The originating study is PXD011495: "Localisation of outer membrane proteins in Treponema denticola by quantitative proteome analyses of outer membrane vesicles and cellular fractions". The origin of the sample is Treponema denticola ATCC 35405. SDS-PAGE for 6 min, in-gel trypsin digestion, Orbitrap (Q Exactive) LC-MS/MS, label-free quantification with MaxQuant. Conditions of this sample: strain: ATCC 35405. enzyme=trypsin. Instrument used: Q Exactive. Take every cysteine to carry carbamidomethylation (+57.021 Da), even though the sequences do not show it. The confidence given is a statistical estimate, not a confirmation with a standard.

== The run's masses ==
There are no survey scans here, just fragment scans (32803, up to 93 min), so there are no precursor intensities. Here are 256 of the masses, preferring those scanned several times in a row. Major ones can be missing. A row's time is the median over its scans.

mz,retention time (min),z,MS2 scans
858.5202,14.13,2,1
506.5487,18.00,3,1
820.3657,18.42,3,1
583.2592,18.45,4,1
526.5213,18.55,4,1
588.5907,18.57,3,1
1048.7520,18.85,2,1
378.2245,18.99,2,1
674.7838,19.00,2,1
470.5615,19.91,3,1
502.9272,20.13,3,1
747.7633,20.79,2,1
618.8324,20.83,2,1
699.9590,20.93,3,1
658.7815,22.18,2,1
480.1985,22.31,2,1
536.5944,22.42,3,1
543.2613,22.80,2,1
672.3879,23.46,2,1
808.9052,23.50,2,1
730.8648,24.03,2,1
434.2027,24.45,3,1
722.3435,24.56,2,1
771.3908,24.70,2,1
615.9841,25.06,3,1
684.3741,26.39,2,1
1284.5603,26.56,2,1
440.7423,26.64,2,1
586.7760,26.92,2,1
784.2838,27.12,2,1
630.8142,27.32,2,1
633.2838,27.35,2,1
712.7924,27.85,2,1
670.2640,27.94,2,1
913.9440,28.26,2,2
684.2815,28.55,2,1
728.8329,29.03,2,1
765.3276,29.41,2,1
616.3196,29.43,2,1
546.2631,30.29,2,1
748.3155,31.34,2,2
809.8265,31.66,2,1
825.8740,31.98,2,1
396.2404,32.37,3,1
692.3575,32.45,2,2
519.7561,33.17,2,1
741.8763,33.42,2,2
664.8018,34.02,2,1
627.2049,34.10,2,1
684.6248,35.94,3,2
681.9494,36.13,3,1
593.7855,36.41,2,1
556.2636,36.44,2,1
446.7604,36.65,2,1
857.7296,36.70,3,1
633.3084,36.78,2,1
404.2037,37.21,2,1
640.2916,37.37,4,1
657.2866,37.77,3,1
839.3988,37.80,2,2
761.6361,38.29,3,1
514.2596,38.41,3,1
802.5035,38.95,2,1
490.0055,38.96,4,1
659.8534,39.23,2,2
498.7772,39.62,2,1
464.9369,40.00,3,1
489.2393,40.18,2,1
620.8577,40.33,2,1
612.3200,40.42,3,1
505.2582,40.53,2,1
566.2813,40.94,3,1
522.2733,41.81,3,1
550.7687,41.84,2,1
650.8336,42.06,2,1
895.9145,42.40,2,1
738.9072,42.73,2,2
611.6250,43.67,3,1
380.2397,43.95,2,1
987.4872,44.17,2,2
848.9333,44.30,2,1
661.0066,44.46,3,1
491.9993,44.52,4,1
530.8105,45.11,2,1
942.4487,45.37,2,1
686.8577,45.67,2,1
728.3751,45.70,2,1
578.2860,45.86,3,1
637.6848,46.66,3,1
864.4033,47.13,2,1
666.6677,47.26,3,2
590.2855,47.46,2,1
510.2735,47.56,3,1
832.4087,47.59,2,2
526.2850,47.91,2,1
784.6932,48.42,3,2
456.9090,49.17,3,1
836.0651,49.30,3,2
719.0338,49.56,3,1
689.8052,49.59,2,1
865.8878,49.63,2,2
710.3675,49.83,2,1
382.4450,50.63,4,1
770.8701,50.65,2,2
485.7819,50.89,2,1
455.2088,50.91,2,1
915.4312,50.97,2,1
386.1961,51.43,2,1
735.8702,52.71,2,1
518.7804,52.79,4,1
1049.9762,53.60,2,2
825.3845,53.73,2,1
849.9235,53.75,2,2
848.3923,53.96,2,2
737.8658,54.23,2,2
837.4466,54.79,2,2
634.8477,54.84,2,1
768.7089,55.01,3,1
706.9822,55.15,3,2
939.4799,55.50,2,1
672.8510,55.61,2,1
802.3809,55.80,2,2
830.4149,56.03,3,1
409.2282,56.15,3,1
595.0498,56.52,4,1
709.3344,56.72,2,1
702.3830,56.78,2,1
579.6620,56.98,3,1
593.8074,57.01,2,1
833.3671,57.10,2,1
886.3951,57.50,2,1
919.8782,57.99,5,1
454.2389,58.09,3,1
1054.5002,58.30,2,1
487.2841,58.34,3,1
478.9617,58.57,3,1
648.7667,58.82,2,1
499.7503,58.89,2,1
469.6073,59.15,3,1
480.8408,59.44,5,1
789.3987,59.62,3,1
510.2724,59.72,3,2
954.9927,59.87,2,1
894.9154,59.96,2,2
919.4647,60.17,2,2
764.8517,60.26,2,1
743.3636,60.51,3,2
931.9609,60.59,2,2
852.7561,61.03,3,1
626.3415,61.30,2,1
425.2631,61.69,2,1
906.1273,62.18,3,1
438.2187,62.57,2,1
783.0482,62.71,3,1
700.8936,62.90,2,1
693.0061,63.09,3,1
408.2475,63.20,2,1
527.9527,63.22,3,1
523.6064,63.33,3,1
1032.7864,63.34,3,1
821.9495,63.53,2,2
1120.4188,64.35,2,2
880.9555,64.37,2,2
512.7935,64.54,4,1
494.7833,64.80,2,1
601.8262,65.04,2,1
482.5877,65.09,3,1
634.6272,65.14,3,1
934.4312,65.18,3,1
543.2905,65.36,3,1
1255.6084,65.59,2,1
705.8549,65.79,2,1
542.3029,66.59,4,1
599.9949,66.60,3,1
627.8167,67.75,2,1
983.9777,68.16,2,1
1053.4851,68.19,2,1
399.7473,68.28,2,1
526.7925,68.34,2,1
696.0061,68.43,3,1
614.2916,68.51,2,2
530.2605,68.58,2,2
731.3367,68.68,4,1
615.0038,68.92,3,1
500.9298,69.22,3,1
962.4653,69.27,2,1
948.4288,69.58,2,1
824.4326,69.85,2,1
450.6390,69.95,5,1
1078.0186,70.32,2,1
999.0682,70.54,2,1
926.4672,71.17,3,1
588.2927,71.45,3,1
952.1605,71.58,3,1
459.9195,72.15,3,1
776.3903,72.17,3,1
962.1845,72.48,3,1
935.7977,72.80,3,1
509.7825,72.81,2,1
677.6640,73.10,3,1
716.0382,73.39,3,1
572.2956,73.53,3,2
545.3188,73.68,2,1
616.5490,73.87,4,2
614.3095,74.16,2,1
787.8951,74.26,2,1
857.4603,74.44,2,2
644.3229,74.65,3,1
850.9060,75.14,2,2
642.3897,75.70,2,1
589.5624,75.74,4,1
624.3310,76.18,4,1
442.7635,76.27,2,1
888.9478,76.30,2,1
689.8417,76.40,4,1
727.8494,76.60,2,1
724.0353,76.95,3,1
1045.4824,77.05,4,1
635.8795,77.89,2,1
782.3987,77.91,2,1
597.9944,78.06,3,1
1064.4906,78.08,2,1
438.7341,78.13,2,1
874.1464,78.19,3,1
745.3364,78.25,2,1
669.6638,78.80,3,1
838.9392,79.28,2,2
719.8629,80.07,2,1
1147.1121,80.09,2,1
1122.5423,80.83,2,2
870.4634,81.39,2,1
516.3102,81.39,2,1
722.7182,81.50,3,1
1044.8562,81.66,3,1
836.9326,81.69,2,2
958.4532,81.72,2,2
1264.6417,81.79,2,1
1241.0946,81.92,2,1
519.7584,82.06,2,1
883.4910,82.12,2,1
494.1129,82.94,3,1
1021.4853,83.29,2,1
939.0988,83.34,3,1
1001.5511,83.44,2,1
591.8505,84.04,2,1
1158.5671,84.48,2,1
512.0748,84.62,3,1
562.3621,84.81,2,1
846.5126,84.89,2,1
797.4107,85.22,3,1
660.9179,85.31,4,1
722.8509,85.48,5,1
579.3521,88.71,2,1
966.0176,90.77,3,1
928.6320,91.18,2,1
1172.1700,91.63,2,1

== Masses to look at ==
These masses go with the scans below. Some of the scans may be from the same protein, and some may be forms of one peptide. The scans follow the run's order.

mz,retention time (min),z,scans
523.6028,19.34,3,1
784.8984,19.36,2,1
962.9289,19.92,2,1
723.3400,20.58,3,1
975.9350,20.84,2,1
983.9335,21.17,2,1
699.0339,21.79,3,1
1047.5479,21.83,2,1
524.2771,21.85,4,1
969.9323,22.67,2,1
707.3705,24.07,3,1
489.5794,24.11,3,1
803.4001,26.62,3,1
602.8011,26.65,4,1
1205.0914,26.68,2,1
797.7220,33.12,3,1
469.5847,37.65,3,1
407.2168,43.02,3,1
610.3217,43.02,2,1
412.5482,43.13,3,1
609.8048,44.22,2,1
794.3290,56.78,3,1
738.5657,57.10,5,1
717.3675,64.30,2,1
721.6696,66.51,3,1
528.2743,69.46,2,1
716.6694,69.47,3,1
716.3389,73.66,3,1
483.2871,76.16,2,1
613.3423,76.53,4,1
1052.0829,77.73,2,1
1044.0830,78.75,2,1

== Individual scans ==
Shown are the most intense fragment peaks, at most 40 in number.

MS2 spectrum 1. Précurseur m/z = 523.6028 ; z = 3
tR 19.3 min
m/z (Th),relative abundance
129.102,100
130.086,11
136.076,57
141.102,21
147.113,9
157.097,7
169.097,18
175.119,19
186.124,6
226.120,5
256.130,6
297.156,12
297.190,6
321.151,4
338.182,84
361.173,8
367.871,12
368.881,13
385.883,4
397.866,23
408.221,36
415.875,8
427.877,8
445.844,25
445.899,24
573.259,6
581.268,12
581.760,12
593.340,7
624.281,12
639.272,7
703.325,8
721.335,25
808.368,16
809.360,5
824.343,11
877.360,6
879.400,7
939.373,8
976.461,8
Fragment annotation: 147.113 (y1); 624.281 (y6); 721.335 (y7); 361.173 (y7^2+); 808.368 (y8); 879.400 (y9); 976.461 (y10); 169.097 (b2); 297.190 (b3); 593.340 (b6); 129.102 (y1-H2O); 130.086 (y1-NH3); 703.325 (y7-H2O); 141.102 (a2); 256.130 (internal PAS); 297.156 (internal PAQ)
Proposed peptides:
#1 PAKPAQPASPSESSSK | almost certain

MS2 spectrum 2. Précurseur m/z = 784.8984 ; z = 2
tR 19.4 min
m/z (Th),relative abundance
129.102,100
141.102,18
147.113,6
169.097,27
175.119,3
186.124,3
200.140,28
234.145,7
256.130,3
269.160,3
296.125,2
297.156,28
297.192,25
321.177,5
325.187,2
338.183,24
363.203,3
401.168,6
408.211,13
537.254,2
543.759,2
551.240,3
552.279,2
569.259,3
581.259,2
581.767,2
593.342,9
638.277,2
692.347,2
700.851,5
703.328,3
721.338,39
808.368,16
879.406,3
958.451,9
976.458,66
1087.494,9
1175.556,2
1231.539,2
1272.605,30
The same neutral mass as scan 1, in a different charge state and at about the same time. Recurring here: scan 1's b2, b3, b6, y1, y7, y8, y9 and y10.
Fragment annotation: 147.113 (y1); 234.145 (y2); 321.177 (y3); 408.211 (y4); 537.254 (y5); 721.338 (y7); 808.368 (y8); 879.406 (y9); 976.458 (y10); 1175.556 (y12); 1272.605 (y13); 700.851 (y14^2+); 169.097 (b2); 297.192 (b3); 593.342 (b6); 129.102 (y1-H2O); 703.328 (y7-H2O); 958.451 (y10-H2O); 1087.494 (y11-NH3); 543.759 (y11-H2O^2+); 692.347 (y14-NH3^2+); 141.102 (a2); 200.140 (internal AK); 256.130 (internal PAS); 297.156 (internal PAQ); 401.168 (internal SPSE); 552.279 (internal PAQPAS); 569.259 (internal PASPSE)
Proposed peptides:
#1 PAKPAQPASPSESSSK | almost certain

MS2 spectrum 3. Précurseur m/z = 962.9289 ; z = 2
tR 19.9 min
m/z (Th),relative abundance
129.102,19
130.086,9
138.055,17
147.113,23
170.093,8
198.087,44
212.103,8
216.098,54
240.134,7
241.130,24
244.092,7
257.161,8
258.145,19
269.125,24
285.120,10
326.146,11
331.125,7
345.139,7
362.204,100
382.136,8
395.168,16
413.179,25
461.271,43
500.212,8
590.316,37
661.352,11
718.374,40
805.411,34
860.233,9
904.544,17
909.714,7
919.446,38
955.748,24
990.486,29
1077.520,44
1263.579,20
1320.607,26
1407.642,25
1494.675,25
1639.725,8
Fragment annotation: 147.113 (y1); 362.204 (y3); 461.271 (y4); 590.316 (y5); 661.352 (y6); 718.374 (y7); 805.411 (y8); 919.446 (y9); 990.486 (y10); 1077.520 (y11); 1263.579 (y13); 1320.607 (y14); 1407.642 (y15); 1494.675 (y16); 216.098 (b3); 129.102 (y1-H2O); 130.086 (y1-NH3); 257.161 (y2-H2O); 258.145 (y2-NH3); 198.087 (b3-H2O); 269.125 (b4-H2O); 326.146 (b5-H2O); 413.179 (b6-H2O); 500.212 (b7-H2O); 244.092 (internal GGE); 331.125 (internal SGGE); 345.139 (internal GESA)
Proposed peptides:
#1 GGTAGSSSGGESANSGAEVSQK | almost certain

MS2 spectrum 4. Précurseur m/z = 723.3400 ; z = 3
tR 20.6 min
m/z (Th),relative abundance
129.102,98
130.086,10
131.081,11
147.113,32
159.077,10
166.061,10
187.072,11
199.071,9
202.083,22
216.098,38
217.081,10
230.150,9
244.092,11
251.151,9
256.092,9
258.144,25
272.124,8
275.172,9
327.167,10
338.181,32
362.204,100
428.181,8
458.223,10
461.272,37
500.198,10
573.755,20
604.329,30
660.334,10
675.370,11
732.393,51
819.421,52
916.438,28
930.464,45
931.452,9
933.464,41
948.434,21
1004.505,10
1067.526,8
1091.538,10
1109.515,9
Against scan 3, the neutral mass is about 243.15 Da heavier. Recurring here: that scan's y1, y3 and y4.
Fragment annotation: 147.113 (y1); 275.172 (y2); 362.204 (y3); 461.272 (y4); 604.329 (y5); 675.370 (y6); 732.393 (y7); 819.421 (y8); 933.464 (y9); 1004.505 (y10); 1091.538 (y11); 230.150 (b2); 660.334 (b8); 948.434 (b12); 129.102 (y1-H2O); 130.086 (y1-NH3); 258.144 (y2-NH3); 916.438 (y9-NH3); 327.167 (b4-NH3); 573.755 (b14-H2O^2+); 131.081 (internal GT-CO); 159.077 (internal GT); 187.072 (internal GE); 199.071 (internal ES-H2O); 202.083 (internal NS); 216.098 (internal SQ); 217.081 (internal ES); 244.092 (internal GGE); 272.124 (internal GAE(me)); 458.223 (internal E(me)VSQ)
Proposed peptides:
#1 TKGGTAGSSSGGESANSGAE(me)VSQK | highly likely

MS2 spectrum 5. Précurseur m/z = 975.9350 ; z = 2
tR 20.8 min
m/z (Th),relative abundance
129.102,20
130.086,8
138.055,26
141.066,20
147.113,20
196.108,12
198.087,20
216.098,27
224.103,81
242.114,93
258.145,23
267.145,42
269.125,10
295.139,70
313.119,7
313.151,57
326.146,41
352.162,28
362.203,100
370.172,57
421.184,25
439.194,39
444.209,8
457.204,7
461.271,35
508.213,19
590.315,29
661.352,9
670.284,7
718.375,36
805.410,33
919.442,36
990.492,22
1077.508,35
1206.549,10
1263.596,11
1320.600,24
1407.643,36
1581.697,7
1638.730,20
Compared with scan 3, the neutral mass is about 26.01 Da heavier. Recurring here: that scan's y7, y8, y9, y10, y11, y13, y14 and y15. Moved by the same mass: scan 3's b3 to 242.114.
Fragment annotation: 147.113 (y1); 362.203 (y3); 461.271 (y4); 590.315 (y5); 661.352 (y6); 718.375 (y7); 805.410 (y8); 919.442 (y9); 990.492 (y10); 1077.508 (y11); 1206.549 (y12); 1263.596 (y13); 1320.600 (y14); 1407.643 (y15); 1581.697 (y17); 1638.730 (y18); 141.066 (b2); 242.114 (b3); 313.151 (b4); 370.172 (b5); 457.204 (b6); 129.102 (y1-H2O); 130.086 (y1-NH3); 258.145 (y2-NH3); 224.103 (b3-H2O); 295.139 (b4-H2O); 352.162 (b5-H2O); 439.194 (b6-H2O); 670.284 (b9-H2O); 198.087 (internal SQ-H2O); 216.098 (internal SQ); 444.209 (internal EVSQ)
Proposed peptides:
#1 (+26)-GGTAGSSSGGESANSGAEVSQK | highly likely

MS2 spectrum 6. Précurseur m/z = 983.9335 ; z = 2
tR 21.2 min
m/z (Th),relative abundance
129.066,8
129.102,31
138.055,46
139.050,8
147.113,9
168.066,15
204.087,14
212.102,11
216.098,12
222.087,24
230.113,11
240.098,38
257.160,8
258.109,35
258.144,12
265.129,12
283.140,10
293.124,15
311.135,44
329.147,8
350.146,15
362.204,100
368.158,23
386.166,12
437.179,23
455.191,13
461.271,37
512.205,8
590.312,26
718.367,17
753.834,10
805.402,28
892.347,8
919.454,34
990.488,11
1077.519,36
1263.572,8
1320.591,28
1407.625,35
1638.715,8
Relative to scan 3, this peptide measures about 42.01 Da heavier. The peaks in common include scan 3's y7, y8, y9, y10, y11, y13, y14 and y15. Shifted by that mass: scan 3's b3 to 258.109.
Fragment annotation: 147.113 (y1); 362.204 (y3); 461.271 (y4); 590.312 (y5); 718.367 (y7); 805.402 (y8); 919.454 (y9); 990.488 (y10); 1077.519 (y11); 1263.572 (y13); 1320.591 (y14); 1407.625 (y15); 1638.715 (y18); 258.109 (b3); 329.147 (b4); 386.166 (b5); 129.102 (y1-H2O); 257.160 (y2-H2O); 258.144 (y2-NH3); 139.050 (b2-H2O); 240.098 (b3-H2O); 311.135 (b4-H2O); 368.158 (b5-H2O); 455.191 (b6-H2O); 129.066 (a2); 230.113 (a3); 216.098 (internal SQ)
Proposed peptides:
#1 (ac)-GGTAGSSSGGESANSGAEVSQK | more likely than not

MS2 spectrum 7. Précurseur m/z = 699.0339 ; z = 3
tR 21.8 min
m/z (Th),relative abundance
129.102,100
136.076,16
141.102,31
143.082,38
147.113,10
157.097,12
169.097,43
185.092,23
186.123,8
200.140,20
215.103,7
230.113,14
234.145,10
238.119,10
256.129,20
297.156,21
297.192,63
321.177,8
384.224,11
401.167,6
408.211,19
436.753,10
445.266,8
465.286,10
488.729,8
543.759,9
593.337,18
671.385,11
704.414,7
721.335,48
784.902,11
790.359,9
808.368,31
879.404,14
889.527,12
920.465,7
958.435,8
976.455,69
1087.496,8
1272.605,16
Fragment annotation: 147.113 (y1); 234.145 (y2); 321.177 (y3); 408.211 (y4); 721.335 (y7); 808.368 (y8); 879.404 (y9); 976.455 (y10); 488.729 (y10^2+); 1272.605 (y13); 784.902 (y16^2+); 143.082 (b2); 230.113 (b3); 129.102 (y1-H2O); 790.359 (y8-H2O); 958.435 (y10-H2O); 1087.496 (y11-NH3); 543.759 (y11-H2O^2+); 141.102 (internal PA-CO); 157.097 (internal SP-CO); 169.097 (internal PA); 185.092 (internal SP); 200.140 (internal AK); 238.119 (internal ASP-H2O); 256.129 (internal ASP); 297.156 (internal PAQ); 297.192 (internal PAK); 384.224 (internal SPAK); 401.167 (internal SPSE); 593.337 (internal PAKPAQ)
Proposed peptides:
#1 AASPAKPAKPAQPASPSESSSK with an M+1 precursor | almost certain

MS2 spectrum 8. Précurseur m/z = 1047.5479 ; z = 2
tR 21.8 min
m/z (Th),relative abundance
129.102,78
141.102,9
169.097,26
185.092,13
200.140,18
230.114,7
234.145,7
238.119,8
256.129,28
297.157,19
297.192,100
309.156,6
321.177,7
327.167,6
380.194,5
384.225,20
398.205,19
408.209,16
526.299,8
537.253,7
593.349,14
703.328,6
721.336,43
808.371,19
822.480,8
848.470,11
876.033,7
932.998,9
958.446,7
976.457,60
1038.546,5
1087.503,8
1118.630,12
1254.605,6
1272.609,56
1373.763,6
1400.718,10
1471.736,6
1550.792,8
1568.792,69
Compared with scan 1, this peptide measures about 525.29 Da heavier. Shared peaks include scan 1's y7, y8 and y10. Shifted by that mass: scan 1's b3 to 822.480 (b9 here), b6 to 1118.630 (b12 here).
Fragment annotation: 234.145 (y2); 321.177 (y3); 408.209 (y4); 537.253 (y5); 721.336 (y7); 808.371 (y8); 976.457 (y10); 1272.609 (y13); 1400.718 (y14); 1471.736 (y15); 1568.792 (y16); 932.998 (y19^2+); 230.114 (b3); 327.167 (b4); 398.205 (b5); 526.299 (b6); 822.480 (b9); 1118.630 (b12); 1373.763 (b15); 129.102 (y1-H2O); 703.328 (y7-H2O); 958.446 (y10-H2O); 1087.503 (y11-NH3); 1254.605 (y13-H2O); 1550.792 (y16-H2O); 309.156 (b4-H2O); 380.194 (b5-H2O); 1038.546 (p-H2O^2+); 141.102 (internal PA-CO); 169.097 (internal PA); 185.092 (internal SP); 200.140 (internal AK); 238.119 (internal ASP-H2O); 256.129 (internal ASP); 297.157 (internal PAQ); 297.192 (internal PAK); 384.225 (internal SPAK)
Proposed peptides:
#1 AASPAKPAKPAQPASPSESSSK | almost certain

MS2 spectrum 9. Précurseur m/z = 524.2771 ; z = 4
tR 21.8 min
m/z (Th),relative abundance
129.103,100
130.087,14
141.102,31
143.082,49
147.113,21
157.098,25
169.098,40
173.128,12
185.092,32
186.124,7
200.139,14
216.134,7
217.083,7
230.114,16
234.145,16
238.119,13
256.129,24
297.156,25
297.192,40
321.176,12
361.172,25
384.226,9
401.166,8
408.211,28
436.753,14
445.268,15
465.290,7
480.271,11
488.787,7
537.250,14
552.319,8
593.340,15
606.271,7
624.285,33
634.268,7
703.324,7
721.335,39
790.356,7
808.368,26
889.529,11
The same neutral mass as scan 8, in a different charge state and at about the same time. Recurring here: that scan's b3, y2, y3, y4, y5, y7 and y8.
Fragment annotation: 147.113 (y1); 234.145 (y2); 321.176 (y3); 408.211 (y4); 537.250 (y5); 624.285 (y6); 721.335 (y7); 361.172 (y7^2+); 808.368 (y8); 143.082 (b2); 230.114 (b3); 129.103 (y1-H2O); 130.087 (y1-NH3); 216.134 (y2-H2O); 606.271 (y6-H2O); 703.324 (y7-H2O); 790.356 (y8-H2O); 238.119 (internal ASP-H2O); 256.129 (internal ASP); 297.156 (internal PAQ); 297.192 (internal PAK); 384.226 (internal SPAK); 401.166 (internal SPSE); 593.340 (internal PAKPAQ)
Proposed peptides:
#1 AASPAKPAKPAQPASPSESSSK | highly likely

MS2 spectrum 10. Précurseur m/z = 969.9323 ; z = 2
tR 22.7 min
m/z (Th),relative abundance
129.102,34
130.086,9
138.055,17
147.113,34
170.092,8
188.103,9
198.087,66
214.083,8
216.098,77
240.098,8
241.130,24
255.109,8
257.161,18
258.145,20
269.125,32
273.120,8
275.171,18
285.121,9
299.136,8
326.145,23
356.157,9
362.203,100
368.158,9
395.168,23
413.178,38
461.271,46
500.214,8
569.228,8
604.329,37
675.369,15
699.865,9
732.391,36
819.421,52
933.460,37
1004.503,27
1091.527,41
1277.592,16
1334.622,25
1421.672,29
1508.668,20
Relative to scan 3, this peptide measures about 14.01 Da heavier. The peaks in common include scan 3's b3, y1, y3 and y4. Shifted by that mass: that scan's y5 to 604.329, y6 to 675.369, y7 to 732.391, y8 to 819.421, y9 to 933.460.
Fragment annotation: 147.113 (y1); 275.171 (y2); 362.203 (y3); 461.271 (y4); 604.329 (y5); 675.369 (y6); 732.391 (y7); 819.421 (y8); 933.460 (y9); 1004.503 (y10); 1091.527 (y11); 1277.592 (y13); 1334.622 (y14); 1421.672 (y15); 1508.668 (y16); 216.098 (b3); 129.102 (y1-H2O); 130.086 (y1-NH3); 257.161 (y2-H2O); 258.145 (y2-NH3); 198.087 (b3-H2O); 269.125 (b4-H2O); 326.145 (b5-H2O); 413.178 (b6-H2O); 500.214 (b7-H2O); 188.103 (a3); 255.109 (internal SAN-H2O); 273.120 (internal SAN)
Proposed peptides:
#1 GGTAGSSSGGESANSGAE(me)VSQK | highly likely

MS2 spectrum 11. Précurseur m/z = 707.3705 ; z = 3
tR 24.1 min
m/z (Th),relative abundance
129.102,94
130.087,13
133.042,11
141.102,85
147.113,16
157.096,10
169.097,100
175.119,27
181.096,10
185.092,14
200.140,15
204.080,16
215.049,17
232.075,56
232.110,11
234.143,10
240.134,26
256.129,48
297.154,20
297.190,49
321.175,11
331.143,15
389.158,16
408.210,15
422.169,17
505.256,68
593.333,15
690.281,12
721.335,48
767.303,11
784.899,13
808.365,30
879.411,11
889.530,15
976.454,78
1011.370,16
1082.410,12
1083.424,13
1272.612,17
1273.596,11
Against scan 8, this peptide measures about 26.01 Da heavier. Shared peaks include scan 8's y2, y3, y4, y7, y8, y10 and y13. Moved by the same mass: that scan's b3 to 256.129.
Fragment annotation: 147.113 (y1); 234.143 (y2); 321.175 (y3); 408.210 (y4); 721.335 (y7); 808.365 (y8); 879.411 (y9); 976.454 (y10); 1272.612 (y13); 784.899 (y16^2+); 169.097 (b2); 256.129 (b3); 129.102 (y1-H2O); 130.087 (y1-NH3); 141.102 (a2); 157.096 (internal SP-CO); 185.092 (internal SP); 200.140 (internal AK); 297.154 (internal PAQ); 297.190 (internal PAK)
Proposed peptides:
#1 (+26)-AASPAKPAKPAQPASPSESSSK | highly likely

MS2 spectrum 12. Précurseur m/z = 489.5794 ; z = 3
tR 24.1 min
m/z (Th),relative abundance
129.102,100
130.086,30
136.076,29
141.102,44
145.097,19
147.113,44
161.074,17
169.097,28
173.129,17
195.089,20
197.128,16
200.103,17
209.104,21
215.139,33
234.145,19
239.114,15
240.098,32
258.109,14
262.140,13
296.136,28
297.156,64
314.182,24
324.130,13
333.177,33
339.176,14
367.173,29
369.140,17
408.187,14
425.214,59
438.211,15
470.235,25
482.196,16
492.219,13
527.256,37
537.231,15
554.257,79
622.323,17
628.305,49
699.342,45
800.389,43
Fragment annotation: 147.113 (y1); 262.140 (y2); 333.177 (y3); 470.235 (y4); 527.256 (y5); 628.305 (y6); 699.342 (y7); 800.389 (y8); 169.097 (b2); 297.156 (b3); 425.214 (b4); 554.257 (b5); 129.102 (y1-H2O); 130.086 (y1-NH3); 408.187 (b4-NH3); 537.231 (b5-NH3); 141.102 (a2); 195.089 (internal GH); 197.128 (internal LT-H2O); 200.103 (internal AQ); 209.104 (internal HA); 215.139 (internal LT); 240.098 (internal QE-H2O); 258.109 (internal QE); 296.136 (internal TGH); 324.130 (internal HAD); 367.173 (internal ATGH)
Proposed peptides:
#1 PAQQELTATGHADK | almost certain

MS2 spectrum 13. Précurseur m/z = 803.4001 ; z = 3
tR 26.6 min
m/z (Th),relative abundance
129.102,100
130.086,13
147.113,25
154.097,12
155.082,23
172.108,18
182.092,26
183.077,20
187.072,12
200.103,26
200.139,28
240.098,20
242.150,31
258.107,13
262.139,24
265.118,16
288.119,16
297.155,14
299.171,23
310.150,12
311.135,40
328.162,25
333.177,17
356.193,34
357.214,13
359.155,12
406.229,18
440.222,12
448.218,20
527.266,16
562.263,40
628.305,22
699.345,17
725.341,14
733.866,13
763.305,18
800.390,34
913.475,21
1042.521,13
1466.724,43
Against scan 12, this peptide measures about 941.46 Da heavier. Shared peaks include that scan's y1, y2, y3, y6, y7 and y8.
Fragment annotation: 147.113 (y1); 262.139 (y2); 333.177 (y3); 628.305 (y6); 699.345 (y7); 800.390 (y8); 913.475 (y9); 1042.521 (y10); 1466.724 (y14); 733.866 (y14^2+); 200.103 (b2); 328.162 (b3); 129.102 (y1-H2O); 130.086 (y1-NH3); 182.092 (b2-H2O); 183.077 (b2-NH3); 310.150 (b3-H2O); 311.135 (b3-NH3); 172.108 (a2); 187.072 (internal GE); 200.139 (internal AK); 240.098 (internal QE-H2O); 258.107 (internal QE); 288.119 (internal TGE); 297.155 (internal PAQ); 359.155 (internal TGEA)
Proposed peptides:
#1 QAQQTGEAKPAQQELTATGHADK | almost certain

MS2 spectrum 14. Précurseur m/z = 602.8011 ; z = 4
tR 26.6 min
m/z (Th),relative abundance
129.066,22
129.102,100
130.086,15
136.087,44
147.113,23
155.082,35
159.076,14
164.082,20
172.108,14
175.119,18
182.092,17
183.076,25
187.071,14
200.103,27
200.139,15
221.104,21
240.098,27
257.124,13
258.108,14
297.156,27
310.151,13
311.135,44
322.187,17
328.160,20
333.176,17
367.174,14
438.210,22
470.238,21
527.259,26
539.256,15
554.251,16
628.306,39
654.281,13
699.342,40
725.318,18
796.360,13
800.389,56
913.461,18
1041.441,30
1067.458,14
Same neutral mass as scan 13, at another charge and at about the same time. Shared peaks include scan 13's b2, b3, y1, y3, y6, y7 and y8.
Fragment annotation: 147.113 (y1); 333.176 (y3); 470.238 (y4); 527.259 (y5); 628.306 (y6); 699.342 (y7); 800.389 (y8); 200.103 (b2); 328.160 (b3); 129.102 (y1-H2O); 130.086 (y1-NH3); 182.092 (b2-H2O); 183.076 (b2-NH3); 310.151 (b3-H2O); 311.135 (b3-NH3); 438.210 (b4-H2O); 539.256 (b5-H2O); 725.318 (b7-H2O); 796.360 (b8-H2O); 172.108 (a2); 159.076 (internal TG); 187.071 (internal GE); 200.139 (internal AK); 240.098 (internal QE-H2O); 257.124 (internal QQ); 258.108 (internal QE); 297.156 (internal PAQ); 367.174 (internal ATGH)
Proposed peptides:
#1 QAQQTGEAKPAQQELTATGHADK | highly likely

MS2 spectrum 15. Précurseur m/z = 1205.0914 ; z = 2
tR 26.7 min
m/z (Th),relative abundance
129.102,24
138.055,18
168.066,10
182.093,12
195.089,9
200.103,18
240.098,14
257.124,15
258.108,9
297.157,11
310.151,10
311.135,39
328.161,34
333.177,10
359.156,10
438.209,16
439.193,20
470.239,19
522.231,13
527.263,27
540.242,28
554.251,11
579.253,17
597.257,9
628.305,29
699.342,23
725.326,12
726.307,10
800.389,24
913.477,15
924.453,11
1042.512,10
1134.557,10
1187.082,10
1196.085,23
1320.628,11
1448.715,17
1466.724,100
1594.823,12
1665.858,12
Fragment annotation: 333.177 (y3); 470.239 (y4); 527.263 (y5); 628.305 (y6); 699.342 (y7); 800.389 (y8); 913.477 (y9); 1042.512 (y10); 1466.724 (y14); 1594.823 (y15); 1665.858 (y16); 200.103 (b2); 328.161 (b3); 129.102 (y1-H2O); 1448.715 (y14-H2O); 182.093 (b2-H2O); 310.151 (b3-H2O); 311.135 (b3-NH3); 438.209 (b4-H2O); 439.193 (b4-NH3); 540.242 (b5-NH3); 597.257 (b6-NH3); 725.326 (b7-H2O); 726.307 (b7-NH3); 924.453 (b9-H2O); 1196.085 (p-NH3^2+); 195.089 (internal GH); 240.098 (internal QE-H2O); 257.124 (internal QQ); 258.108 (internal QE); 297.157 (internal PAQ); 359.156 (internal TGEA)
Proposed peptides:
#1 QAQQTGEAKPAQQELTATGHADK with an M+1 precursor | almost certain

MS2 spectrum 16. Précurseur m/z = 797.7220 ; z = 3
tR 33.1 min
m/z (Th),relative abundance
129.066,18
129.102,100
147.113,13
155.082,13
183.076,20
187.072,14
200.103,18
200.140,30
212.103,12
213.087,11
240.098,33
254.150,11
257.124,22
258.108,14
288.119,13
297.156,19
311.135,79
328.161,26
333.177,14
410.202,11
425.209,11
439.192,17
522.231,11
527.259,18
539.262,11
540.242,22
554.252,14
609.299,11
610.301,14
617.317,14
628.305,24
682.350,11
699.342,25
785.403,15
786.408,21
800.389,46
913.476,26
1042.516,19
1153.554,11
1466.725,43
Against scan 14, the neutral mass is about 17.03 Da lighter. Shared peaks include scan 14's y1, y3, y5, y6, y7 and y8. Shifted by that mass: that scan's b2 to 183.076, b3 to 311.135.
Fragment annotation: 147.113 (y1); 333.177 (y3); 527.259 (y5); 628.305 (y6); 699.342 (y7); 800.389 (y8); 913.476 (y9); 1042.516 (y10); 1466.725 (y14); 183.076 (b2); 311.135 (b3); 439.192 (b4); 540.242 (b5); 129.102 (y1-H2O); 1153.554 (y11-NH3); 522.231 (b5-H2O); 155.082 (a2); 187.072 (internal GE); 200.103 (internal AQ); 200.140 (internal AK); 240.098 (internal QE-H2O); 257.124 (internal QQ); 258.108 (internal QE); 288.119 (internal TGE); 297.156 (internal PAQ); 328.161 (internal AQQ)
Proposed peptides:
#1 (pyro)-QAQQTGEAKPAQQELTATGHADK | almost certain

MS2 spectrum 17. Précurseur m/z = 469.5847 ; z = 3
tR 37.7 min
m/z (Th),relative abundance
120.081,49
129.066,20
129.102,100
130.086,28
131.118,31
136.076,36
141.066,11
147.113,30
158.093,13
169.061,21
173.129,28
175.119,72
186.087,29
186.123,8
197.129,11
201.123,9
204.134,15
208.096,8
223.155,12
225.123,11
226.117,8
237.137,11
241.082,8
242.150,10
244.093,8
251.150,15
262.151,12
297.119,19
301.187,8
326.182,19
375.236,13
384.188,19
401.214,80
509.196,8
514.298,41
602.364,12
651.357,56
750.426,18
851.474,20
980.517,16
Fragment annotation: 175.119 (y1); 401.214 (y3); 514.298 (y4); 651.357 (y5); 326.182 (y5^2+); 750.426 (y6); 851.474 (y7); 980.517 (y8); 242.150 (b2); 158.093 (y1-NH3); 384.188 (y3-NH3); 225.123 (b2-NH3)
Proposed peptides:
#1 IQGQETVHLPER | almost certain

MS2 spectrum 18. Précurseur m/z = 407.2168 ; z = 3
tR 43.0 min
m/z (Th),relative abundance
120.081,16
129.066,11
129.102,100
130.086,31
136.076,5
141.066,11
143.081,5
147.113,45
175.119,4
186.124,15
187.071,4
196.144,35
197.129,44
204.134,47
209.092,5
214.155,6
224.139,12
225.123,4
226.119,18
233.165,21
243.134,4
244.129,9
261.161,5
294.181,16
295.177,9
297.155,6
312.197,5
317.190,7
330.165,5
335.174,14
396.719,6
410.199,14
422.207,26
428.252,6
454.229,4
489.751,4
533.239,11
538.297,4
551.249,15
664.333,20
Fragment annotation: 147.113 (y1); 204.134 (y2); 335.174 (y3); 422.207 (y4); 551.249 (y5); 664.333 (y6); 396.719 (y7^2+); 454.229 (y8^2+); 489.751 (y9^2+); 129.102 (y1-H2O); 130.086 (y1-NH3); 186.124 (y2-H2O); 533.239 (y5-H2O); 224.139 (b2-H2O); 225.123 (b2-NH3); 295.177 (b3-H2O); 410.199 (b4-H2O); 538.297 (b5-H2O); 214.155 (a2); 187.071 (internal AD); 243.134 (internal LE); 244.129 (internal DK); 330.165 (internal LES); 428.252 (internal LADK)
Proposed peptides:
#1 QLADKLESMGK | almost certain

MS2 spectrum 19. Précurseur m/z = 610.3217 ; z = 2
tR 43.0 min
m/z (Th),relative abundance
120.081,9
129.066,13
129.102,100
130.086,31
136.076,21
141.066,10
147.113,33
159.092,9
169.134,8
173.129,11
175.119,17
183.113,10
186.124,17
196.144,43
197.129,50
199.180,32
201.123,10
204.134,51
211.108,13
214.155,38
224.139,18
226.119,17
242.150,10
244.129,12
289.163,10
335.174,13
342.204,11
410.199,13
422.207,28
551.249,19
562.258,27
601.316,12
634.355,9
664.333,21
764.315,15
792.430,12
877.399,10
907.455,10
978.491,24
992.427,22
Same neutral mass as scan 18, in a different charge state and at about the same time. Shared peaks include that scan's y1, y2, y3, y4, y5 and y6.
Fragment annotation: 147.113 (y1); 204.134 (y2); 335.174 (y3); 422.207 (y4); 551.249 (y5); 664.333 (y6); 792.430 (y7); 907.455 (y8); 978.491 (y9); 242.150 (b2); 129.102 (y1-H2O); 130.086 (y1-NH3); 186.124 (y2-H2O); 224.139 (b2-H2O); 410.199 (b4-H2O); 214.155 (a2); 601.316 (p-H2O^2+)
Proposed peptides:
#1 QLADKLESMGK | almost certain

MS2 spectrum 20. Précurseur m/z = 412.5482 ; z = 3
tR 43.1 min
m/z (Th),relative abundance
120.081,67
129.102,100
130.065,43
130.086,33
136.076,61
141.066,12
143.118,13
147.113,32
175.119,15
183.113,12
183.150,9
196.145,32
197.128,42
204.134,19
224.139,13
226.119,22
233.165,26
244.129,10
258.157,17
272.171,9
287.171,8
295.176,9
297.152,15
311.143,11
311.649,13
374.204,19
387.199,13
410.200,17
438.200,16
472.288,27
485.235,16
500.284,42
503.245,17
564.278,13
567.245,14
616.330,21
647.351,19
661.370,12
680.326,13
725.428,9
Against scan 19, this peptide measures about 15.99 Da heavier. Recurring here: scan 19's y1 and y2. Moved by the same mass: that scan's y4 to 438.200, y5 to 567.245, y6 to 680.326.
Fragment annotation: 147.113 (y1); 204.134 (y2); 438.200 (y4); 567.245 (y5); 680.326 (y6); 129.102 (y1-H2O); 130.086 (y1-NH3); 287.171 (y3-CH4SO); 374.204 (y4-CH4SO); 503.245 (y5-CH4SO); 616.330 (y6-CH4SO); 224.139 (b2-H2O); 295.176 (b3-H2O); 410.200 (b4-H2O)
Proposed peptides:
#1 QLADKLESM(ox)GK | almost certain

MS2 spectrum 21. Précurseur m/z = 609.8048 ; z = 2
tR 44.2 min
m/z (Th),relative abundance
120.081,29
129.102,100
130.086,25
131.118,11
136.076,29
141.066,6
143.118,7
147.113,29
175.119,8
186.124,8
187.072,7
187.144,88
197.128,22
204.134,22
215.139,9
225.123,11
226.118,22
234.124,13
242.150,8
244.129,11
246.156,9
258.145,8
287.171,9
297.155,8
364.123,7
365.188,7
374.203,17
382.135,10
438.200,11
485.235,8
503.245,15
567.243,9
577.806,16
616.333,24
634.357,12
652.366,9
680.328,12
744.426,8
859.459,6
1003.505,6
Compared with scan 20, the neutral mass is about 17.03 Da lighter. Recurring here: scan 20's y1, y2, y4, y5 and y6.
Fragment annotation: 147.113 (y1); 204.134 (y2); 438.200 (y4); 567.243 (y5); 680.328 (y6); 225.123 (b2); 652.366 (b6); 129.102 (y1-H2O); 130.086 (y1-NH3); 186.124 (y2-H2O); 287.171 (y3-CH4SO); 374.203 (y4-CH4SO); 503.245 (y5-CH4SO); 616.333 (y6-CH4SO); 744.426 (y7-CH4SO); 634.357 (b6-H2O); 197.128 (a2); 577.806 (p-CH4SO^2+)
Proposed peptides:
#1 (pyro)-QLADKLESM(ox)GK | almost certain

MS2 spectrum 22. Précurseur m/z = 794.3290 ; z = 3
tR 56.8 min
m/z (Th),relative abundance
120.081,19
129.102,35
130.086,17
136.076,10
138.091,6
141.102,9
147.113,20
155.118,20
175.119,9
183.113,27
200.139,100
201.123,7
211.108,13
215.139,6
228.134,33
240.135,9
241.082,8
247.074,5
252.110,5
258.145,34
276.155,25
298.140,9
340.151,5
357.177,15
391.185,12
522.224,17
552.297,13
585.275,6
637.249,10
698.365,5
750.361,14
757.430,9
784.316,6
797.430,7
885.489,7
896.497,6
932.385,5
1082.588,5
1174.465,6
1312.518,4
Fragment annotation: none made
Proposed peptides: unidentified
Part of the spectrum fits: NLEEGMGAEHHNEFFDMDEK [z=3] - 147.113 (y1); 228.134 (b2); 276.155 (y2); 357.177 (b3); 391.185 (y3); 522.224 (y4); 637.249 (y5); 784.316 (y6); 1174.465 (y9)

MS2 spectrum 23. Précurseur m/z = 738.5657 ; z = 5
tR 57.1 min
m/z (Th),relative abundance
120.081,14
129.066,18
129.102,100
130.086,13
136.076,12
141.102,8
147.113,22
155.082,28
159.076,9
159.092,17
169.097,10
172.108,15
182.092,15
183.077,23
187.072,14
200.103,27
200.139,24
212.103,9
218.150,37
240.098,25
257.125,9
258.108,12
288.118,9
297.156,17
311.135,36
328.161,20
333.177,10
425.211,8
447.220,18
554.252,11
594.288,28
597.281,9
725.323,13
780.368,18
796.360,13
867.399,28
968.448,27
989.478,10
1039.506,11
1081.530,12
Fragment annotation: 147.113 (y1); 218.150 (y2); 333.177 (y3); 447.220 (y4); 594.288 (y5); 780.368 (y6); 867.399 (y7); 968.448 (y8); 1081.530 (y9); 200.103 (b2); 328.161 (b3); 129.102 (y1-H2O); 130.086 (y1-NH3); 200.139 (y2-H2O); 182.092 (b2-H2O); 183.077 (b2-NH3); 311.135 (b3-NH3); 725.323 (b7-H2O); 796.360 (b8-H2O); 172.108 (a2); 141.102 (internal PA-CO); 159.076 (internal TG); 169.097 (internal PA); 187.072 (internal GE); 240.098 (internal QE-H2O); 257.125 (internal QQ); 258.108 (internal QE); 288.118 (internal TGE); 297.156 (internal PAQ); 425.211 (internal PAQQ); 120.081 (immonium F); 159.092 (immonium W)
Proposed peptides:
#1 QAQQTGEAKPAQQELTATGHADKSQLTSWFNDAK with an M+3 precursor | highly likely

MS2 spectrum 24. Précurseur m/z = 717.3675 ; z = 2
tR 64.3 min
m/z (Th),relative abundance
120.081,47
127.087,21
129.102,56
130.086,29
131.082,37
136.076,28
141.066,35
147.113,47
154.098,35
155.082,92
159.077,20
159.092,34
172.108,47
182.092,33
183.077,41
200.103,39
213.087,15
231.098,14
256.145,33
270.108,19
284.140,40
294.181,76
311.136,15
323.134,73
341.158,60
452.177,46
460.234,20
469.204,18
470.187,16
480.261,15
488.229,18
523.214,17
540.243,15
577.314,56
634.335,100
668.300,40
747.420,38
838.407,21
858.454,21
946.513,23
Fragment annotation: 147.113 (y1); 294.181 (y2); 480.261 (y3); 577.314 (y4); 634.335 (y5); 747.420 (y6); 946.513 (y8); 200.103 (b2); 129.102 (y1-H2O); 130.086 (y1-NH3); 858.454 (y7-NH3); 182.092 (b2-H2O); 183.077 (b2-NH3); 469.204 (b5-H2O); 470.187 (b5-NH3); 540.243 (b6-H2O); 668.300 (b7-H2O); 838.407 (b9-H2O); 172.108 (a2); 127.087 (internal GP-CO); 131.082 (internal GT-CO); 141.066 (internal GT-H2O); 155.082 (internal GP); 159.077 (internal GT); 213.087 (internal TE-H2O); 231.098 (internal TE); 256.145 (internal PW-CO); 284.140 (internal PW); 341.158 (internal GPW); 488.229 (internal GPWF); 120.081 (immonium F); 159.092 (immonium W)
Proposed peptides:
#1 QAGTEAQIGPWFK with an M+1 precursor | almost certain

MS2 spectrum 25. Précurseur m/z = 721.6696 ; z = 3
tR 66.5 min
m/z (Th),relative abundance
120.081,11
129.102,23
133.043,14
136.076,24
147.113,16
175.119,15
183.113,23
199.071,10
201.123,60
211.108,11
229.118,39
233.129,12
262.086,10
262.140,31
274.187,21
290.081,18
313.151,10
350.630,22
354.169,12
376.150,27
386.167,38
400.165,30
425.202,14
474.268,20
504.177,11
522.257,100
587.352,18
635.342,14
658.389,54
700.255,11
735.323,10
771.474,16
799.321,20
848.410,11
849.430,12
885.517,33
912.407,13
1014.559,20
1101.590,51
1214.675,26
Fragment annotation: 147.113 (y1); 262.140 (y2); 425.202 (y3); 522.257 (y4); 635.342 (y5); 849.430 (y7); 700.255 (b6); 350.630 (b6^2+); 799.321 (b7); 400.165 (b7^2+); 912.407 (b8); 129.102 (y1-H2O); 735.323 (b7-CH4SO); 848.410 (b8-CH4SO); 376.150 (internal PYD); 504.177 (internal CEVD); 133.043 (immonium C(cam)); 136.076 (immonium Y)
Proposed peptides:
#1 M(ox)PGHM(ox)NVLLCEVDIPYDK | almost certain
Probably mixed in: EVLSENIAIAEVR [z=2] - 175.119 (y1); 229.118 (b2); 274.187 (y2); 474.268 (y4); 587.352 (y5); 658.389 (y6); 771.474 (y7); 885.517 (y8); 1014.559 (y9); 1101.590 (y10); 1214.675 (y11)

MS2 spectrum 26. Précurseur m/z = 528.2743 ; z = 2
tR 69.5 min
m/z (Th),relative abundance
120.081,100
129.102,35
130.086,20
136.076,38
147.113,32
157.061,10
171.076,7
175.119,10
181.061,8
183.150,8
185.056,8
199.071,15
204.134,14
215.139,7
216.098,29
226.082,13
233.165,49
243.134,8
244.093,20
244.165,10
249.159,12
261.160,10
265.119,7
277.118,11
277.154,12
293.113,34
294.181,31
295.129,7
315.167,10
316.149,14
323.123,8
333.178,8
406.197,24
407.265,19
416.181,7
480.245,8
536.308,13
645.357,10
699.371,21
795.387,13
Fragment annotation: 147.113 (y1); 204.134 (y2); 333.178 (y3); 480.245 (y4); 795.387 (y7); 261.160 (b2); 129.102 (y1-H2O); 130.086 (y1-NH3); 315.167 (y3-H2O); 316.149 (y3-NH3); 233.165 (a2); 120.081 (immonium F)
Proposed peptides:
#1 FISDIFEGK | highly likely
#2 NEIYELFK | less likely

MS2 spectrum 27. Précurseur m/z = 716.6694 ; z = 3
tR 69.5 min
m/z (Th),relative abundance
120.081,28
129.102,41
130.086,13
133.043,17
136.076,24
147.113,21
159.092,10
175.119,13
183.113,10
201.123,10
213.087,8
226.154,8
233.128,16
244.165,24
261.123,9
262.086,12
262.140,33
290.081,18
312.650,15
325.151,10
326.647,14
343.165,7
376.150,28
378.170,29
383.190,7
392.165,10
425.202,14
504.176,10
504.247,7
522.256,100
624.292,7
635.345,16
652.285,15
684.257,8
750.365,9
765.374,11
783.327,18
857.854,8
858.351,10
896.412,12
Fragment annotation: 147.113 (y1); 262.140 (y2); 425.202 (y3); 522.256 (y4); 635.345 (y5); 750.365 (y6); 684.257 (b6); 783.327 (b7); 392.165 (b7^2+); 896.412 (b8); 129.102 (y1-H2O); 130.086 (y1-NH3); 504.247 (y4-H2O); 233.128 (internal PY-CO); 261.123 (internal PY); 262.086 (internal M(ox)N); 290.081 (internal CE); 376.150 (internal PYD); 504.176 (internal CEVD); 652.285 (internal PGHM(ox)NV); 133.043 (immonium C(cam)); 136.076 (immonium Y)
Proposed peptides:
#1 MPGHM(ox)NVLLCEVDIPYDK with an M+1 precursor | about even
#2 M(ox)PGHMNVLLCEVDIPYDK with an M+1 precursor | about even
#3 MP(ox)GHMNVLLCEVDIPYDK with an M+1 precursor | less likely

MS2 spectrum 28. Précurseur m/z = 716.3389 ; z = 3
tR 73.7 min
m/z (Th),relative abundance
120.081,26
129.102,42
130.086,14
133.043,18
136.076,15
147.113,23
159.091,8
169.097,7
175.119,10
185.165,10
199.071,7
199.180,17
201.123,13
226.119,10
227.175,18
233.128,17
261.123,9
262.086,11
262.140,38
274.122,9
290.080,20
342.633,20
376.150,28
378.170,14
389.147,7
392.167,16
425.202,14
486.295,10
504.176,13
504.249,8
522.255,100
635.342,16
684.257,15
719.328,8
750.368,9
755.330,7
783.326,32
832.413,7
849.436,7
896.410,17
Against scan 25, this peptide measures about 15.99 Da lighter. Recurring here: that scan's y1, y2, y3, y4, y5 and y7. Moved by the same mass, divided by the ion's charge: that scan's b6 to 684.257, b6^2+ to 342.633, b7 to 783.326, b7^2+ to 392.167, b8 to 896.410.
Fragment annotation: 147.113 (y1); 262.140 (y2); 425.202 (y3); 522.255 (y4); 635.342 (y5); 750.368 (y6); 849.436 (y7); 684.257 (b6); 342.633 (b6^2+); 783.326 (b7); 392.167 (b7^2+); 896.410 (b8); 129.102 (y1-H2O); 130.086 (y1-NH3); 504.249 (y4-H2O); 832.413 (y7-NH3); 719.328 (b7-CH4SO); 755.330 (a7); 199.180 (internal LL-CO); 227.175 (internal LL); 233.128 (internal PY-CO); 261.123 (internal PY); 262.086 (internal M(ox)N); 274.122 (internal LC); 290.080 (internal CE); 376.150 (internal PYD); 389.147 (internal CEV); 504.176 (internal CEVD); 133.043 (immonium C(cam)); 136.076 (immonium Y)
Proposed peptides:
#1 MPGHM(ox)NVLLCEVDIPYDK | about even
#2 M(ox)PGHMNVLLCEVDIPYDK | about even

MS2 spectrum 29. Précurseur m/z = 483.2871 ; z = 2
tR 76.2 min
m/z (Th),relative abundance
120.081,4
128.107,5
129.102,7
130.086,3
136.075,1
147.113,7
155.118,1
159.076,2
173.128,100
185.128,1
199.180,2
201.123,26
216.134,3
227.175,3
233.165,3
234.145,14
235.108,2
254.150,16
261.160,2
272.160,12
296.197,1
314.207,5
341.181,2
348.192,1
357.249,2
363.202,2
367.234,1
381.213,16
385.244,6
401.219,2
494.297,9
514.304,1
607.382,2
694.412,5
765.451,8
Fragment annotation: 147.113 (y1); 234.145 (y2); 381.213 (y3); 494.297 (y4); 607.382 (y5); 694.412 (y6); 765.451 (y7); 201.123 (b2); 272.160 (b3); 129.102 (y1-H2O); 130.086 (y1-NH3); 216.134 (y2-H2O); 363.202 (y3-H2O); 254.150 (b3-H2O); 341.181 (b4-H2O); 173.128 (a2); 159.076 (internal AS); 185.128 (internal LA); 199.180 (internal IL-CO); 227.175 (internal IL); 233.165 (internal LF-CO); 235.108 (internal FS); 261.160 (internal LF); 296.197 (internal SIL-H2O); 314.207 (internal SIL); 348.192 (internal LFS); 385.244 (internal LASI); 120.081 (immonium F)
Proposed peptides:
#1 SLASILFSK | almost certain

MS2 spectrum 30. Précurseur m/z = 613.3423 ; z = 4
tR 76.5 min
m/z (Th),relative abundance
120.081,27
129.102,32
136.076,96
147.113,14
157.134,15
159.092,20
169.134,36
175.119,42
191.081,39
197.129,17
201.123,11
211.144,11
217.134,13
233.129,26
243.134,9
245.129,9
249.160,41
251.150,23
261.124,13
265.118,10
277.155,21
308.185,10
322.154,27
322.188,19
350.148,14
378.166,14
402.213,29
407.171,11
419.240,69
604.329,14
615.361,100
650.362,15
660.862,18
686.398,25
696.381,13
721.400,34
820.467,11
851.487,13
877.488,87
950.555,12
Fragment annotation: 175.119 (y1); 419.240 (y3); 615.361 (y5); 308.185 (y5^2+); 686.398 (y6); 322.188 (b3); 660.862 (b12^2+); 696.381 (b13^2+); 402.213 (y3-NH3); 157.134 (a2); 169.134 (internal PV-CO); 197.129 (internal PV); 217.134 (internal PF-CO); 233.129 (internal PY-CO); 243.134 (internal LE); 245.129 (internal PF); 249.160 (internal YL-CO); 251.150 (internal IH); 261.124 (internal PY); 277.155 (internal YL); 120.081 (immonium F); 136.076 (immonium Y)
Proposed peptides:
#1 AIHADKLLLETDAPYLAPVPFR | highly likely
Probably mixed in: YWGVASFLQR [z=2] - 350.148 (b2); 407.171 (b3); 650.362 (y5); 721.400 (y6); 820.467 (y7); 877.488 (y8)

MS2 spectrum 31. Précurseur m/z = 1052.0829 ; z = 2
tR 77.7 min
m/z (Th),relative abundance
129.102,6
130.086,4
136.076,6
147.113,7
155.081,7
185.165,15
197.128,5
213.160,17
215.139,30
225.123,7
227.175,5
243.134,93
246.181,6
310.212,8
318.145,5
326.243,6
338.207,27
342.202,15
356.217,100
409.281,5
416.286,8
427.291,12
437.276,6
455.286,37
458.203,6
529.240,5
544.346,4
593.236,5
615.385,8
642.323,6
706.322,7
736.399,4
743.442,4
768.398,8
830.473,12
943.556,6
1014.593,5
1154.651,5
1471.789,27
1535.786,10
Fragment annotation: 147.113 (y1); 246.181 (y2); 416.286 (y4); 544.346 (y5); 615.385 (y6); 743.442 (y7); 830.473 (y8); 943.556 (y9); 1014.593 (y10); 1535.786 (y15); 768.398 (y15^2+); 243.134 (b2); 356.217 (b3); 455.286 (b4); 129.102 (y1-H2O); 130.086 (y1-NH3); 1154.651 (y12-CH4SO); 1471.789 (y15-CH4SO); 736.399 (y15-CH4SO^2+); 225.123 (b2-H2O); 338.207 (b3-H2O); 437.276 (b4-H2O); 215.139 (a2); 427.291 (a4); 155.081 (internal PG); 185.165 (internal IV-CO); 213.160 (internal IV); 227.175 (internal II); 310.212 (internal VIP); 318.145 (internal PGY); 326.243 (internal IIV); 593.236 (internal PGYGM(ox)A); 136.076 (immonium Y)
Proposed peptides:
#1 EIIVIPGYGM(ox)ALSQAQGLVK | almost certain

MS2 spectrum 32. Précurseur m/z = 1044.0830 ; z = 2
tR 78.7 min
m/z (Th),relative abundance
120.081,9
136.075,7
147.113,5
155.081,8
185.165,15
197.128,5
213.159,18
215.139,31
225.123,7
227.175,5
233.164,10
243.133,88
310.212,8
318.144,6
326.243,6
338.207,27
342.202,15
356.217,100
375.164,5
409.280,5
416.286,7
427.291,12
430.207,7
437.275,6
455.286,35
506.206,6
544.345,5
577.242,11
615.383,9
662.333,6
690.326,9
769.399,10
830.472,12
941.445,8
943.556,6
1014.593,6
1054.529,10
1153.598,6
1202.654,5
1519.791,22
Compared with scan 31, this peptide measures about 16.00 Da lighter. Recurring here: that scan's b4, y1, y4, y5, y6, y8, y9 and y10. Shifted by that mass: scan 31's y15 to 1519.791.
Fragment annotation: 147.113 (y1); 416.286 (y4); 544.345 (y5); 615.383 (y6); 830.472 (y8); 943.556 (y9); 1014.593 (y10); 1202.654 (y12); 1519.791 (y15); 243.133 (b2); 356.217 (b3); 455.286 (b4); 225.123 (b2-H2O); 338.207 (b3-H2O); 437.275 (b4-H2O); 215.139 (a2); 427.291 (a4); 155.081 (internal PG); 185.165 (internal IV-CO); 213.159 (internal IV); 227.175 (internal II); 310.212 (internal VIP); 318.144 (internal PGY); 326.243 (internal IIV); 375.164 (internal PGYG); 506.206 (internal PGYGM); 577.242 (internal PGYGMA); 136.075 (immonium Y)
Proposed peptides:
#1 EIIVIPGYGMALSQAQGLVK | almost certain

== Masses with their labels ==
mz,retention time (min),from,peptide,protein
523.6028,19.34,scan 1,PAKPAQPASPSESSSK,pntB
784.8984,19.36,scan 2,PAKPAQPASPSESSSK,pntB
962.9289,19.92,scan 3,GGTAGSSSGGESANSGAEVSQK,pntB
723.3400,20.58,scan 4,TKGGTAGSSSGGESANSGAE(me)VSQK,pntB
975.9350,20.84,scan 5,(+26)-GGTAGSSSGGESANSGAEVSQK,pntB
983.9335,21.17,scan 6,(ac)-GGTAGSSSGGESANSGAEVSQK (uncertain),"pntB, if the peptide is right"
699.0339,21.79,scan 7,AASPAKPAKPAQPASPSESSSK with an M+1 precursor,pntB
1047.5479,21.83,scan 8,AASPAKPAKPAQPASPSESSSK,pntB
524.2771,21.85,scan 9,AASPAKPAKPAQPASPSESSSK,pntB
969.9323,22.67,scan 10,GGTAGSSSGGESANSGAE(me)VSQK,pntB
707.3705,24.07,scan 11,(+26)-AASPAKPAKPAQPASPSESSSK,pntB
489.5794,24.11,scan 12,PAQQELTATGHADK,pntB
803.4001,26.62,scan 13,QAQQTGEAKPAQQELTATGHADK,pntB
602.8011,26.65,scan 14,QAQQTGEAKPAQQELTATGHADK,pntB
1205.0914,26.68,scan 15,QAQQTGEAKPAQQELTATGHADK with an M+1 precursor,pntB
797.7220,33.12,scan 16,(pyro)-QAQQTGEAKPAQQELTATGHADK,pntB
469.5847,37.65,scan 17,IQGQETVHLPER,"Hydrolase, TatD family (Q73L36)"
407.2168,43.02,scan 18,QLADKLESMGK,pntB
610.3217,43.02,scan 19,QLADKLESMGK,pntB
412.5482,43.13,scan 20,QLADKLESM(ox)GK,pntB
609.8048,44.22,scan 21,(pyro)-QLADKLESM(ox)GK,pntB
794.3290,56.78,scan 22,unknown,-
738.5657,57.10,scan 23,QAQQTGEAKPAQQELTATGHADKSQLTSWFNDAK with an M+3 precursor,pntB
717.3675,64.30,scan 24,QAGTEAQIGPWFK with an M+1 precursor,pntB
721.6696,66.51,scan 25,M(ox)PGHM(ox)NVLLCEVDIPYDK,pntB
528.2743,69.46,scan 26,FISDIFEGK,"Hydrolase, TatD family (Q73L36)"
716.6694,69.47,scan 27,MPGHM(ox)NVLLCEVDIPYDK with an M+1 precursor (site uncertain),pntB
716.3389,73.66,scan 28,MPGHM(ox)NVLLCEVDIPYDK (site uncertain),pntB
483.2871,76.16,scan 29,SLASILFSK,pntB
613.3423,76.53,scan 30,AIHADKLLLETDAPYLAPVPFR,"Hydrolase, TatD family (Q73L36)"
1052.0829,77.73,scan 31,EIIVIPGYGM(ox)ALSQAQGLVK,pntB
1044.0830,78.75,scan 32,EIIVIPGYGMALSQAQGLVK,pntB

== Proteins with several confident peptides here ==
- Scans 1, 2, 3, 4, 5, 7, 8, 9, 10, 11, 12, 13, 14, 15, 16, 18, 19, 20, 21, 23, 24, 25, 27, 28, 29, 31 and 32: 12 peptides of proton-translocating NAD(P)(+) transhydrogenase (pntB, Q73NG4). These scans cover residues 260-290, 296-360, 373-390 and 487-523 of its 682 residues. Scan 6 may belong here too.
- Scans 17, 26 and 30: 3 peptides of Hydrolase, TatD family (TDE_2029, Q73L36). These scans cover residues 24-44 and 221-242 of its 284 residues.